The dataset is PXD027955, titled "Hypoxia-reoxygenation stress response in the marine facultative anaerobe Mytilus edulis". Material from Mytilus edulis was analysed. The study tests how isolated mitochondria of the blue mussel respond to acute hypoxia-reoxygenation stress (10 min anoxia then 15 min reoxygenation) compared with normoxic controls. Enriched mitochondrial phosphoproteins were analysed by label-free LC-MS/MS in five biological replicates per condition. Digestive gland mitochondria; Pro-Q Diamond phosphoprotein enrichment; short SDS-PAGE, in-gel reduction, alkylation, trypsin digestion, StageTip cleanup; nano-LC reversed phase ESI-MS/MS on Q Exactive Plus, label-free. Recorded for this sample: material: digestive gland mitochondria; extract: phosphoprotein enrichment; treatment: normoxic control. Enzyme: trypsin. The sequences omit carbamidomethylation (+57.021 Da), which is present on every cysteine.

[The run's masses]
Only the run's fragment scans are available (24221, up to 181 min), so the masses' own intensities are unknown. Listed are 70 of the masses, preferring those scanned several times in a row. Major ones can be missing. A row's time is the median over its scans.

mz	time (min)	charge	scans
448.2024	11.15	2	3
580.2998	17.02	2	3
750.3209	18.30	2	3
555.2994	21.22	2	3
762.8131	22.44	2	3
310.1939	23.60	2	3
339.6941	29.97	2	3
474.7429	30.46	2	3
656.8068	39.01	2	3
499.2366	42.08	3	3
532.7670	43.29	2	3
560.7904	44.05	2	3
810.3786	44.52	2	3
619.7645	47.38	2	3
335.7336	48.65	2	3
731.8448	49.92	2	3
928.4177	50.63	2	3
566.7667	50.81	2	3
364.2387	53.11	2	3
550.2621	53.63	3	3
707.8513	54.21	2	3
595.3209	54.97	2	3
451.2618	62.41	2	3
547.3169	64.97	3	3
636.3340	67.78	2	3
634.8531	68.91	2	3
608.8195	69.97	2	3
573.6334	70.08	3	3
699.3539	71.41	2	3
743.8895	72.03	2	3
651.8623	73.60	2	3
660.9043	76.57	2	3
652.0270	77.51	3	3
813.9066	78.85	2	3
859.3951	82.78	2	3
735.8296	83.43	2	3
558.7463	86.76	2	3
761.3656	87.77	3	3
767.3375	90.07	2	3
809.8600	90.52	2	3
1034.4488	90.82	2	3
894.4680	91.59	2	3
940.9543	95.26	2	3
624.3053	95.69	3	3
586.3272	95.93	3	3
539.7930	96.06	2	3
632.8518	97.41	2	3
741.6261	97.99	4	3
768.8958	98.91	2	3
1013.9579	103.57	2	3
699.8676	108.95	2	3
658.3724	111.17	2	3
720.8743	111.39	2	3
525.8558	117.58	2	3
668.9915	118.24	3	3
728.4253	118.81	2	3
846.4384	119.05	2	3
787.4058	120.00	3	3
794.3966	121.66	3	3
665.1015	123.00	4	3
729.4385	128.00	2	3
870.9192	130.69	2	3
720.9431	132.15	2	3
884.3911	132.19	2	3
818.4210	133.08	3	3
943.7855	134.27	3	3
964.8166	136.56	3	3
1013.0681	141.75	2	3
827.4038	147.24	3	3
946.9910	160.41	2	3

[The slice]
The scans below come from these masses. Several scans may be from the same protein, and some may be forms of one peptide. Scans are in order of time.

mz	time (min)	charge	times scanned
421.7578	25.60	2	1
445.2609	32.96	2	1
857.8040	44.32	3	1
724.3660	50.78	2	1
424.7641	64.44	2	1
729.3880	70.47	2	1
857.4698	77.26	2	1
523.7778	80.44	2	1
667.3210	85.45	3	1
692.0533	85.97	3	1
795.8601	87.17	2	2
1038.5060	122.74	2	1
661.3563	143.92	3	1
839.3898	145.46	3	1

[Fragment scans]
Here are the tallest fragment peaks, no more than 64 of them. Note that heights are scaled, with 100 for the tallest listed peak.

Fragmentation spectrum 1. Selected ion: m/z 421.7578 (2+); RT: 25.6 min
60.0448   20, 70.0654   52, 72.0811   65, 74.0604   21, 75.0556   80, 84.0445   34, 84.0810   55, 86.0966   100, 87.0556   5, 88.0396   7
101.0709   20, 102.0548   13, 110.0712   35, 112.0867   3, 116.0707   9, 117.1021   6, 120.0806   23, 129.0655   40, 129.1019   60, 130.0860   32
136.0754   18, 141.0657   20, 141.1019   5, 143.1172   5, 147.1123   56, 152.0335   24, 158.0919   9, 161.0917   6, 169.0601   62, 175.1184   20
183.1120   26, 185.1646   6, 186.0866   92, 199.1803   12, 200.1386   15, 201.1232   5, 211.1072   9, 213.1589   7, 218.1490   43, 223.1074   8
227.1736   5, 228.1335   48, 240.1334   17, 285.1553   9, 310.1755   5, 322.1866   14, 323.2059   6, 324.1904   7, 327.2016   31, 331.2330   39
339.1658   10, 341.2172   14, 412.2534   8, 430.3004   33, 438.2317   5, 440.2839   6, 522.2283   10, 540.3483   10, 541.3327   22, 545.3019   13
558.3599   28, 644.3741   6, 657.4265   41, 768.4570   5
What it could be:
* GQVQVLAK 99%
Identified fragments: Imm-L/I at 86.0966, b2 at 186.0866, Imm-V at 72.0811, b2-NH3 at 169.0601, y1-H2O at 129.1019, y1 at 147.1123, Imm-K-NH3 at 84.0810, internal-QV at 228.1335, y2 at 218.1490, y6 at 657.4265, y3 at 331.2330, Imm-Q-NH3 at 84.0445, y4 at 430.3004, y1-NH3 at 130.0860, internal-VQV at 327.2016, y5 at 558.3599, y5-NH3 at 541.3327, Imm-Q at 101.0709, y2-H2O at 200.1386, internal-QVL at 341.2172, b3 at 285.1553, a2 at 158.0919, internal-QVLA at 412.2534, internal-VL at 213.1589, internal-VL-CO at 185.1646, internal-VQVL at 440.2839, y2-NH3 at 201.1232, y7-NH3 at 768.4570

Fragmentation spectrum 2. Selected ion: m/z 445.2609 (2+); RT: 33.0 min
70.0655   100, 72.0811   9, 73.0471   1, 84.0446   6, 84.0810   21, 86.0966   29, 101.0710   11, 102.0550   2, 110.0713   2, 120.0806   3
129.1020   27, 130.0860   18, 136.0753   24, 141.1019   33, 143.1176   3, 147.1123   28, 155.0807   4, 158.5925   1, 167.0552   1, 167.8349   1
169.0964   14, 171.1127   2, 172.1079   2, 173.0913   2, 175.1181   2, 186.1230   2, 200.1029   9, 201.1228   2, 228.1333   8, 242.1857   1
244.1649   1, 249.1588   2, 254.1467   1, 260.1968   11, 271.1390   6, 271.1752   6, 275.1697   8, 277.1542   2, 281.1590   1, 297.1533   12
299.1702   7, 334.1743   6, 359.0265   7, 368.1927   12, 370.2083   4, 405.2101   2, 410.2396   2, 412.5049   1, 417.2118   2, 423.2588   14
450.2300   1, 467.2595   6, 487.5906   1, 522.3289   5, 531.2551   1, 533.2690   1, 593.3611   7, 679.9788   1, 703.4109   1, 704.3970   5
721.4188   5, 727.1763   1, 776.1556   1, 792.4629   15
What it could be:
* PAQAVYLK 99%
Identified fragments: Imm-P at 70.0655, a2 at 141.1019, Imm-L/I at 86.0966, y1 at 147.1123, y1-H2O at 129.1020, Imm-Y at 136.0753, Imm-K-NH3 at 84.0810, y1-NH3 at 130.0860, y7 at 792.4629, y3 at 423.2588, b2 at 169.0964, b3 at 297.1533, b4 at 368.1927, y2 at 260.1968, Imm-Q at 101.0710, Imm-V at 72.0811, internal-AQ at 200.1029, internal-QAV at 299.1702, y5 at 593.3611, internal-AQA at 271.1390, Imm-Q-NH3 at 84.0446, b5 at 467.2595, internal-AVY at 334.1743, y6 at 721.4188, y6-NH3 at 704.3970, y4 at 522.3289, internal-AQAV at 370.2083, internal-AV-CO at 143.1176, internal-YL-CO at 249.1588, internal-AV at 171.1127, internal-YL at 277.1542, internal-AQ-CO at 172.1079, y2-H2O at 242.1857, b5-NH3 at 450.2300

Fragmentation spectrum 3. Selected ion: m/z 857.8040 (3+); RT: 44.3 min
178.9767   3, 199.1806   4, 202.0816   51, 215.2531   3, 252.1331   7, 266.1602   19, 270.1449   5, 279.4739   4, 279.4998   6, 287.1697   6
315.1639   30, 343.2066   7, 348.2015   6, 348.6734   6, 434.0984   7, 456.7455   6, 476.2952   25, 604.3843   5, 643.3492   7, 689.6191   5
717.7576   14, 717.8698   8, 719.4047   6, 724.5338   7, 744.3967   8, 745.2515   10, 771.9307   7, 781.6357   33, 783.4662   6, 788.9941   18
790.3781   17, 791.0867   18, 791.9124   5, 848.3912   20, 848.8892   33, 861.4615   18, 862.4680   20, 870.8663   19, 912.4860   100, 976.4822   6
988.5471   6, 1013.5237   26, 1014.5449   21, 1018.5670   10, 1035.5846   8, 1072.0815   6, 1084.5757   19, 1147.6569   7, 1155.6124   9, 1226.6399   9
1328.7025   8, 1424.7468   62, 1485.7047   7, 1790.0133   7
What it could be:
* SNILDKPIHKPTAAATPATQATPAR as its M+1 isotope 99%
Identified fragments: y9 at 912.4860, y15 at 1424.7468, b2 at 202.0816, b3 at 315.1639, y10 at 1013.5237, internal-KPIH at 476.2952, internal-HK at 266.1602, y11 at 1084.5757, b9 at 1018.5670, y13 at 1226.6399, y12 at 1155.6124, y7 at 744.3967, internal-PTA-H2O at 252.1331, y6 at 643.3492, y3 at 343.2066, a3 at 287.1697, y21^2 at 1072.0815, y9^2 at 456.7455, internal-PIH at 348.2015, internal-PTA at 270.1449

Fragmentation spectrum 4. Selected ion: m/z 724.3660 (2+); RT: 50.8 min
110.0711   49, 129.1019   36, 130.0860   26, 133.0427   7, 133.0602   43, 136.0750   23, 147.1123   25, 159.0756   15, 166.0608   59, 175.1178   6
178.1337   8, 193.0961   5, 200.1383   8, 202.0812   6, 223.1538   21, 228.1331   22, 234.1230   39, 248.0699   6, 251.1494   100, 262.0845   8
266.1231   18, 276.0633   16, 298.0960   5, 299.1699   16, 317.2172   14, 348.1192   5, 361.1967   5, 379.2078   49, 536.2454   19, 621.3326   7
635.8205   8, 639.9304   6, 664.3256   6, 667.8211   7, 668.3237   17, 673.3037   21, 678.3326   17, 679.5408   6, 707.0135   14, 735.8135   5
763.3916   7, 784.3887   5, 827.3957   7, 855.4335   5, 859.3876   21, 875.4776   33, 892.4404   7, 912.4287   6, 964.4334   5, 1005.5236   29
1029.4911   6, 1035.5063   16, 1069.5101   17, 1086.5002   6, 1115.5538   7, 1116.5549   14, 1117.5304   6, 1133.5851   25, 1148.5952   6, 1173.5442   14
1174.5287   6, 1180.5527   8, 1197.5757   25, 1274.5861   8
What it could be:
* IHQLEYAM[Oxidation]EAVK 99%
Identified fragments: b2 at 251.1494, Imm-H at 110.0711, b3 at 379.2078, y1-H2O at 129.1019, y9-CH4SO at 1005.5236, y1-NH3 at 130.0860, y10 at 1197.5757, y1 at 147.1123, y10-CH4SO at 1133.5851, Imm-Y at 136.0750, a2 at 223.1538, y9 at 1069.5101, y3 at 317.2172, y10-NH3 at 1180.5527, y11-CH4SO^2 at 635.8205, y11^2 at 667.8211, y7-CH4SO at 763.3916, y8-CH4SO at 892.4404, y7 at 827.3957, b5 at 621.3326, y6 at 664.3256, b7 at 855.4335, b6 at 784.3887, internal-AM[Oxidation]E at 348.1192, b3-H2O at 361.1967

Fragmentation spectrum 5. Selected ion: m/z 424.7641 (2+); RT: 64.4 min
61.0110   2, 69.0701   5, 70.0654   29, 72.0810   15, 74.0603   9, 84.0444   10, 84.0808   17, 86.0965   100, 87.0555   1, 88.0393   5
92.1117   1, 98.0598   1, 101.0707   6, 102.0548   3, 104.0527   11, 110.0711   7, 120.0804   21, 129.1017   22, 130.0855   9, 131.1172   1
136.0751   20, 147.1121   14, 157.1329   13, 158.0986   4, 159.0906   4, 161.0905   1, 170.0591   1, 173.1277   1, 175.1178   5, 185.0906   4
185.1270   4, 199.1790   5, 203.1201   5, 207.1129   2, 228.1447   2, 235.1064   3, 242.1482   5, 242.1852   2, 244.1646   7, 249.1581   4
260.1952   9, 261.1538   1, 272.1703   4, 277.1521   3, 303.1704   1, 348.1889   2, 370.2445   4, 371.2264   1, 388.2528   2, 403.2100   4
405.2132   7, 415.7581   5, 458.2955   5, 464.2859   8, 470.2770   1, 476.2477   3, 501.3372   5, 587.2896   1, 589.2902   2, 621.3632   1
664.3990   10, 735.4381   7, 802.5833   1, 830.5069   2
What it could be:
* IAYLQIK 98%
Identified fragments: Imm-L/I at 86.0965, y1-H2O at 129.1017, Imm-Y at 136.0751, Imm-K-NH3 at 84.0808, y1 at 147.1121, a2 at 157.1329, Imm-Q-NH3 at 84.0444, y5 at 664.3990, y1-NH3 at 130.0855, y2 at 260.1952, y6 at 735.4381, internal-YLQ at 405.2132, Imm-Q at 101.0707, internal-LQ at 242.1482, precursor-H2O^2 at 415.7581, y4 at 501.3372, y3-H2O at 370.2445, b2 at 185.1270, internal-YL-CO at 249.1581, internal-AYLQ at 476.2477, internal-AY at 235.1064, internal-YL at 277.1521, y3 at 388.2528, internal-AY-CO at 207.1129, b3 at 348.1889, y2-H2O at 242.1852, y3-NH3 at 371.2264

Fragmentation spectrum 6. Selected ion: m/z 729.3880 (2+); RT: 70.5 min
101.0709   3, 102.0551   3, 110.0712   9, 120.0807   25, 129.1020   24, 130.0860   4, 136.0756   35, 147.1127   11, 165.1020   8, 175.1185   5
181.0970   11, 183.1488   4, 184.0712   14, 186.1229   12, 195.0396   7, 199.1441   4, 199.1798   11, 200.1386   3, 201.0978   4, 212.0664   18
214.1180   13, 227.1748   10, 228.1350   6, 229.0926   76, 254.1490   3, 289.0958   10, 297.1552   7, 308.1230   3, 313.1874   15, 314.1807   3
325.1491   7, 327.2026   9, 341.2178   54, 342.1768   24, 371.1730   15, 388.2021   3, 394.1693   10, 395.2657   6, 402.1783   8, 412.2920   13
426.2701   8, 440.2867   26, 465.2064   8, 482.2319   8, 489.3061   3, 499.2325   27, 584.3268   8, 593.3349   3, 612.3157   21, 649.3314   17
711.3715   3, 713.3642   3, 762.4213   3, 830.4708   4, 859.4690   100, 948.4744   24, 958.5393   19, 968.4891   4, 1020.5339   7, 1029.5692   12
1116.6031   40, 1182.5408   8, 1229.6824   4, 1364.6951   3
What it could be:
* NNISAVPICQITK 90%
Identified fragments: y7 at 859.4690, b2 at 229.0926, y10 at 1116.6031, internal-PICQ at 499.2325, y1-H2O at 129.1020, b3 at 342.1768, internal-PICQI at 612.3157, y8 at 958.5393, b2-NH3 at 212.0664, y5 at 649.3314, internal-PIC at 371.1730, y9 at 1029.5692, y1 at 147.1127, internal-CQ at 289.0958, internal-ICQ at 402.1783, b5-H2O at 482.2319, b3-NH3 at 325.1491, internal-NI at 228.1350, a2 at 201.0978, y11 at 1229.6824, y1-NH3 at 130.0860, internal-NI-CO at 200.1386, a3 at 314.1807, internal-PICQIT at 713.3642, Imm-Q at 101.0709, y4 at 489.3061, y6 at 762.4213

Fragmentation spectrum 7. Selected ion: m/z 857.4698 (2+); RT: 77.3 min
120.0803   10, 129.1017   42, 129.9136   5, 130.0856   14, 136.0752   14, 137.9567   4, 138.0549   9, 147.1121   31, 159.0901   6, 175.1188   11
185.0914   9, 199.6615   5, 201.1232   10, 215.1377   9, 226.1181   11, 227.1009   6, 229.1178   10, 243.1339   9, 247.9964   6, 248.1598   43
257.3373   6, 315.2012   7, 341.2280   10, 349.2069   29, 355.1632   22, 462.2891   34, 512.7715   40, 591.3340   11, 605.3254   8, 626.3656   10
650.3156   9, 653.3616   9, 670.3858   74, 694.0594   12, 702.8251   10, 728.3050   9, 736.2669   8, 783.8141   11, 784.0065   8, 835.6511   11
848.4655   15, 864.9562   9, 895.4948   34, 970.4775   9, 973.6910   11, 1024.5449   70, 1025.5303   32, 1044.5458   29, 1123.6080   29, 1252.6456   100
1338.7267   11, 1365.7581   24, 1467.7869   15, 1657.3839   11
What it could be:
* ALRDTLPQEVELTTK 99%
Identified fragments: b11 at 1252.6456, b6 at 670.3858, b9 at 1024.5449, y2 at 248.1598, y1-H2O at 129.1017, b9^2 at 512.7715, b8 at 895.4948, y4 at 462.2891, y1 at 147.1121, y3 at 349.2069, y9 at 1044.5458, b10 at 1123.6080, precursor-H2O^2 at 848.4655, y1-NH3 at 130.0856, y5 at 591.3340, internal-PQ at 226.1181, internal-EV at 229.1178, internal-EV-CO at 201.1232, b3 at 341.2280, internal-TL at 215.1377, b6-NH3 at 653.3616, internal-EL at 243.1339

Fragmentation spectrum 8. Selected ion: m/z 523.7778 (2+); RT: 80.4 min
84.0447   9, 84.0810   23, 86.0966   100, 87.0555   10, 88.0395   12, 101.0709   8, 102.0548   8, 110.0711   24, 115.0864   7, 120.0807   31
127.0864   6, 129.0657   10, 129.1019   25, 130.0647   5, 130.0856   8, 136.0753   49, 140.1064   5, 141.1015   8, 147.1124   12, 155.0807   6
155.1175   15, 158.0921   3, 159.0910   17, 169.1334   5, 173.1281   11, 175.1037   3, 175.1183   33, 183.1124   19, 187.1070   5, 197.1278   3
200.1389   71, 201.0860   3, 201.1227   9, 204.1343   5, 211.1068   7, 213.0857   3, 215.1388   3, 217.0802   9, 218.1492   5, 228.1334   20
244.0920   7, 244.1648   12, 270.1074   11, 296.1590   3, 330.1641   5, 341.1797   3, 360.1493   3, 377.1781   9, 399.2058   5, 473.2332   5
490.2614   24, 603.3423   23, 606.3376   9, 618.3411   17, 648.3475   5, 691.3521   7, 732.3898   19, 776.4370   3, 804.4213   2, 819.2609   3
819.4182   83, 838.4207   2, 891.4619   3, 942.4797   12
What it could be:
* NLSEILSDR 99%
Identified fragments: Imm-L/I at 86.0966, y7 at 819.4182, a2 at 200.1389, y1 at 175.1183, y4 at 490.2614, y5 at 603.3423, b2 at 228.1334, y6 at 732.3898, internal-LS-H2O at 183.1124, Imm-D at 88.0395, internal-LS-CO at 173.1281, a1 at 87.0555, internal-SE at 217.0802, Imm-E-H2O at 84.0447, internal-LS at 201.1227, y3 at 377.1781, Imm-E at 102.0548, b2-NH3 at 211.1068, internal-LSE at 330.1641, y4-NH3 at 473.2332, y3-NH3 at 360.1493, y1-NH3 at 158.0921

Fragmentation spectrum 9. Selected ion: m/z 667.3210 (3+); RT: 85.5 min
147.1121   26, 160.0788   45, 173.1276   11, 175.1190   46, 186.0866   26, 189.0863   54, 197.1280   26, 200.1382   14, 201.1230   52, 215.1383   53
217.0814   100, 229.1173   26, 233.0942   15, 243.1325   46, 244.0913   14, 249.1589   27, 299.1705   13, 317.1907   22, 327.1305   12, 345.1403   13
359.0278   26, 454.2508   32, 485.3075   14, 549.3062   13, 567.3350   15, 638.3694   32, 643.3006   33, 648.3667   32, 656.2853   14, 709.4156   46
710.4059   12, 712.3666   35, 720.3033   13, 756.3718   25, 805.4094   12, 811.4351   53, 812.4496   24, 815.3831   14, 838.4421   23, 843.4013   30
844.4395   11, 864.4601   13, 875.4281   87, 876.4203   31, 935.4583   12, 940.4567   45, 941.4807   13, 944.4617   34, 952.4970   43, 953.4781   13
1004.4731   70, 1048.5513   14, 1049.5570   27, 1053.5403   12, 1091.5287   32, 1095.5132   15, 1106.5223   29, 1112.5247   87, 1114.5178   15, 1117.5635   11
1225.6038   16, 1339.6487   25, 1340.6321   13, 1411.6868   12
What it could be:
* MTGADIANICNEAALHAAR as its M+1 isotope 95%
Identified fragments: y17-NH3^2 at 875.4281, y10 at 1112.5247, y7 at 709.4156, y1 at 175.1190, y9 at 952.4970, y4 at 454.2508, y6 at 638.3694, y12 at 1339.6487, y8 at 838.4421, y3 at 317.1907, y11 at 1225.6038, y10-NH3 at 1095.5132, b2 at 233.0942, y5 at 567.3350, internal-GAD at 244.0913, internal-TGAD at 345.1403, internal-IAN at 299.1705, y9-NH3 at 935.4583

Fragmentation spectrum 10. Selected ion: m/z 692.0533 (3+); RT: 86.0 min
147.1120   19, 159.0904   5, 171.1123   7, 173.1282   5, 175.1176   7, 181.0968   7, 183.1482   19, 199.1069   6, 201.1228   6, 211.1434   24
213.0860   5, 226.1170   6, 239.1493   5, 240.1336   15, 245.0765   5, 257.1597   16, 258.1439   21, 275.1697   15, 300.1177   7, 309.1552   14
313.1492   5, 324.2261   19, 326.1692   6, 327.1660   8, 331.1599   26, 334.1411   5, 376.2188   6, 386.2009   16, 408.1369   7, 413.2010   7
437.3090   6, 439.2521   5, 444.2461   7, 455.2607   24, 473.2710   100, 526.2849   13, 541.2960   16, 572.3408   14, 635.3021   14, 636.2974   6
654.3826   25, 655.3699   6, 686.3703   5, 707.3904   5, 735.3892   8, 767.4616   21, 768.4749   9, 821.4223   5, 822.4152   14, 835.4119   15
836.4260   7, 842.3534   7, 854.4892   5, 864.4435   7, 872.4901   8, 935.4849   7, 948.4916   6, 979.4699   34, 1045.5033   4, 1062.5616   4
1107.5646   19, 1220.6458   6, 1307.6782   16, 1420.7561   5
What it could be:
* KSDPILISLKDEYVPTQK 99%
Identified fragments: y4 at 473.2710, y8 at 979.4699, b3 at 331.1599, b6 at 654.3826, internal-PI at 211.1434, y4-H2O at 455.2607, b7 at 767.4616, y2-NH3 at 258.1439, internal-PI-CO at 183.1482, internal-PIL at 324.2261, y9 at 1107.5646, y1 at 147.1120, y11 at 1307.6782, y2-H2O at 257.1597, b5 at 541.2960, y2 at 275.1697, internal-PTQ-H2O at 309.1552, y5 at 572.3408, internal-PTQ at 327.1660, y15^2 at 872.4901, y7 at 864.4435, internal-SDP at 300.1177, internal-DEY at 408.1369, internal-SDPI at 413.2010, internal-SLKD at 444.2461, internal-IS at 201.1228, internal-DPI at 326.1692, y10 at 1220.6458, b2-NH3 at 199.1069, internal-PILI at 437.3090, y3 at 376.2188, b3-H2O at 313.1492, y12 at 1420.7561, internal-DPIL at 439.2521, precursor-NH3^3 at 686.3703, internal-DP at 213.0860, internal-DE at 245.0765, internal-IS-CO at 173.1282, b8 at 854.4892

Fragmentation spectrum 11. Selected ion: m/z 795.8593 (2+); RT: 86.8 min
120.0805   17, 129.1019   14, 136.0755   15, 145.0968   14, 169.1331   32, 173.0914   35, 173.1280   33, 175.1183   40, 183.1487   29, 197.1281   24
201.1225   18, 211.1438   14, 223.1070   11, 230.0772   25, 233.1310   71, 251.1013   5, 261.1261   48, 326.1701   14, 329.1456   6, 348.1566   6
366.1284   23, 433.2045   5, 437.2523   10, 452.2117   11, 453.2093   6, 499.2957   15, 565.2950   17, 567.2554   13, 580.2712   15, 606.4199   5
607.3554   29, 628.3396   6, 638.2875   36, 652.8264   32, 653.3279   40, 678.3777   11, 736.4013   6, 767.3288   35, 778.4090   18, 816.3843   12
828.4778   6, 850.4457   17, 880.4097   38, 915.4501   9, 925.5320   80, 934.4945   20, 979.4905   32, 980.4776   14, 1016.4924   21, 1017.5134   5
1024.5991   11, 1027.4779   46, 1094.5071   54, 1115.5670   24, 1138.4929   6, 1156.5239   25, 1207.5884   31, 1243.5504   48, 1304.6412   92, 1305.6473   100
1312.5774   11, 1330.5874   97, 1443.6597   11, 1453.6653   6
What it could be:
* M[Oxidation]LSSEFLEANYDR 99%
Identified fragments: y11 at 1330.5874, a2 at 233.1310, y10 at 1243.5504, b2 at 261.1261, y8 at 1027.4779, y1 at 175.1183, y7 at 880.4097, y5 at 638.2875, y6 at 767.3288, y9 at 1156.5239, b2-CH4SO at 197.1281, Imm-F at 120.0805, Imm-Y at 136.0755, y4 at 567.2554, y12 at 1443.6597, y11-H2O at 1312.5774, y3 at 453.2093, b3 at 348.1566, b10 at 1138.4929
Likely interfering peptide: TAIPLDENEGIYVR (2+), giving b2 at 173.0914, y3 at 437.2523, y5 at 607.3554, y6 at 736.4013, y9 at 1094.5071, y10 at 1207.5884, y11 at 1304.6412

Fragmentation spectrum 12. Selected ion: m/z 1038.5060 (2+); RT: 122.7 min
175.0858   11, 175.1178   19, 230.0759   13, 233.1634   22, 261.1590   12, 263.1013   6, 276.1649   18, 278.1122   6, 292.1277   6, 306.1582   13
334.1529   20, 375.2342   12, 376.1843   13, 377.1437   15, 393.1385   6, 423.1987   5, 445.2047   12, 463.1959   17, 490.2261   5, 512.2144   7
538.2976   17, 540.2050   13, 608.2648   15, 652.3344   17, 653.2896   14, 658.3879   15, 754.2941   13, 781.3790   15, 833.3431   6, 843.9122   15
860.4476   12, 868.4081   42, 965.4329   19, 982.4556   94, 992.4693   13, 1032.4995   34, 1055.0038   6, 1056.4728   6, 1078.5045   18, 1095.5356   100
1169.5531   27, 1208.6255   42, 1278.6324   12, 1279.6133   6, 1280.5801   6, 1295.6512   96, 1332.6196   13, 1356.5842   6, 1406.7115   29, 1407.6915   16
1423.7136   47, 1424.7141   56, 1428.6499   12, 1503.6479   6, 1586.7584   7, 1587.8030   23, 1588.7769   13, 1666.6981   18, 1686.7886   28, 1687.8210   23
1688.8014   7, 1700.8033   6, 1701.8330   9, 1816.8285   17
What it could be:
* IFDNYQSLLNSENYVTR 99%
Identified fragments: y9 at 1095.5356, y11 at 1295.6512, y8 at 982.4556, y12+i at 1424.7141, y12 at 1423.7136, y10 at 1208.6255, y7 at 868.4081, a2 at 233.1634, y8-NH3 at 965.4329, y1 at 175.1178, y9-NH3 at 1078.5045, y2 at 276.1649, y5 at 652.3344, y4 at 538.2976, internal-FDN at 377.1437, y6 at 781.3790, b5 at 653.2896, internal-FDNY at 540.2050, b3 at 376.1843, internal-DN at 230.0759, y11-NH3 at 1278.6324, y3 at 375.2342, b2 at 261.1590, y13 at 1586.7584, internal-DNY at 393.1385, internal-FD at 263.1013, internal-NY at 278.1122, y14 at 1700.8033, internal-YQ at 292.1277, b4 at 490.2261

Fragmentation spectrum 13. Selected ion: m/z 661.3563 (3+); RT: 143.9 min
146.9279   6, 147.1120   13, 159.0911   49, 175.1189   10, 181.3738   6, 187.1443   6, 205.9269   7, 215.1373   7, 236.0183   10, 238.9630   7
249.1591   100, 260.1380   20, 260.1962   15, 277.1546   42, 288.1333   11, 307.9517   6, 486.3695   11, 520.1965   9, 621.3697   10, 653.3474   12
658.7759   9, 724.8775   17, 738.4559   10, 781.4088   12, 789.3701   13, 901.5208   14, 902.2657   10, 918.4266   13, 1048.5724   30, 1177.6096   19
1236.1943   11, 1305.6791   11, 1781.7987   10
What it could be:
* IYITWQEFYHDLLLK 90%
Identified fragments: a2 at 249.1591, Imm-W at 159.0911, b2 at 277.1546, y8 at 1048.5724, internal-TW-CO at 260.1380, y9 at 1177.6096, y2 at 260.1962, y7 at 901.5208, y1 at 147.1120, y10^2 at 653.3474, y10 at 1305.6791, internal-TW at 288.1333, y4 at 486.3695, y6 at 738.4559, internal-IT at 215.1373, y3^2 at 187.1443

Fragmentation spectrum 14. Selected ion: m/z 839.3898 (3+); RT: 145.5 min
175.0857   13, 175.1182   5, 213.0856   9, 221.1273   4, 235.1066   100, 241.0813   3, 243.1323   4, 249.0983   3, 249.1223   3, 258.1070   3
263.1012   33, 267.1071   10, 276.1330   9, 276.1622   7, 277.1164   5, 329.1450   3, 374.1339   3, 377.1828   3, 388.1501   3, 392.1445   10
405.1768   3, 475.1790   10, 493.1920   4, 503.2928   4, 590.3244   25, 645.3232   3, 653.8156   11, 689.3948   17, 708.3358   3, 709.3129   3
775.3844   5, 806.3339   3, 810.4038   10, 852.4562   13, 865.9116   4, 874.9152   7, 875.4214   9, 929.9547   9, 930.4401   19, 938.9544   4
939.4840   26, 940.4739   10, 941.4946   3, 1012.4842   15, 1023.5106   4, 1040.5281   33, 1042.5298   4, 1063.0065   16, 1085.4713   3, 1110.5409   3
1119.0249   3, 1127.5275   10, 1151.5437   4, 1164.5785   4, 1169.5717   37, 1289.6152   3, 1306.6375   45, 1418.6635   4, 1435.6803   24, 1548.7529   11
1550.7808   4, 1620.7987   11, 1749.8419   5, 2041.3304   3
What it could be:
* DFETFQEALEHETSYVSNLTR 99%
Identified fragments: a2 at 235.1066, y11 at 1306.6375, y10 at 1169.5717, y9 at 1040.5281, b2 at 263.1012, y8 at 939.4840, y5 at 590.3244, y12 at 1435.6803, y16-NH3^2 at 930.4401, y6 at 689.3948, y18^2 at 1063.0065, y17^2 at 1012.4842, y7 at 852.4562, y11^2 at 653.8156, y13 at 1548.7529, b3 at 392.1445, y19^2 at 1127.5275, internal-EH at 267.1071, y14^2 at 810.4038, b4-H2O at 475.1790, internal-FQ at 276.1330, y15^2+i at 875.4214, y16-H2O^2 at 929.9547, y15^2 at 874.9152, y2 at 276.1622, internal-FE at 277.1164, y1 at 175.1182, b4 at 493.1920, y16^2 at 938.9544, y4 at 503.2928, internal-TF-CO at 221.1273, y15-H2O^2 at 865.9116, y12-NH3 at 1418.6635, y9-NH3 at 1023.5106, internal-LE at 243.1323, internal-QEA at 329.1450, y11-NH3 at 1289.6152, b3-H2O at 374.1339, internal-TF at 249.1223, internal-EH-H2O at 249.0983, internal-QE at 258.1070, internal-FQE at 405.1768, y19-NH3^2 at 1119.0249, internal-TFQ at 377.1828

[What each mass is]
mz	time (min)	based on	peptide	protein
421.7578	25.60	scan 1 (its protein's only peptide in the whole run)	GQVQVLAK	APMAP (A0A8S3T417) (rests on one peptide)
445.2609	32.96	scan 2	PAQAVYLK	Coronin (A0A8S3R524)
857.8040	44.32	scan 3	SNILDKPIHKPTAAATPATQATPAR as its M+1 isotope	Coronin (A0A8S3R524)
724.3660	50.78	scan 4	IHQLEYAM[Oxidation]EAVK	Proteasome subunit alpha type (A0A8S3UDK6)
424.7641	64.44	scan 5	IAYLQIK	SPG7 (A0A8S3SYF0)
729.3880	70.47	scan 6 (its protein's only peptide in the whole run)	NNISAVPICQITK	Uncharacterized protein (A0A8S3SV63) (rests on one peptide)
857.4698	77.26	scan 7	ALRDTLPQEVELTTK	Proteasome subunit alpha type (A0A8S3UDK6)
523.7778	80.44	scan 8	NLSEILSDR	STOM (A0A8S3QC09)
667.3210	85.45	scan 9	MTGADIANICNEAALHAAR as its M+1 isotope	SPG7 (A0A8S3SYF0)
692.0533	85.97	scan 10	KSDPILISLKDEYVPTQK	Coronin (A0A8S3R524)
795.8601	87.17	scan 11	M[Oxidation]LSSEFLEANYDR	CAB39 (A0A8S3UV17)
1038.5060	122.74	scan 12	IFDNYQSLLNSENYVTR	CAB39 (A0A8S3UV17)
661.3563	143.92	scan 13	IYITWQEFYHDLLLK	SPG7 (A0A8S3SYF0)
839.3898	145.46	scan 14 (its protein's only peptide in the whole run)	DFETFQEALEHETSYVSNLTR	GPN-loop GTPase (A0A8S3SHG1) (rests on one peptide)

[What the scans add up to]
- Scans 2, 3 and 10: 3 peptides of Coronin (MEDL_16865, A0A8S3R524). These scans cover residues 192-199, 347-364 and 373-397 of its 540 residues.
- Scans 4 and 7: 2 peptides of Proteasome subunit alpha type (MEDL_52999, A0A8S3UDK6). These scans cover residues 19-30 and 194-208 of its 286 residues.
- Scans 5, 9 and 13: 3 peptides of SPG7 (MEDL_35128, A0A8S3SYF0). These scans cover residues 130-144, 486-504 and 627-633 of its 749 residues.
- Scans 11 and 12: 2 peptides of CAB39 (MEDL_61251, A0A8S3UV17). These scans cover residues 196-225 of its 338 residues.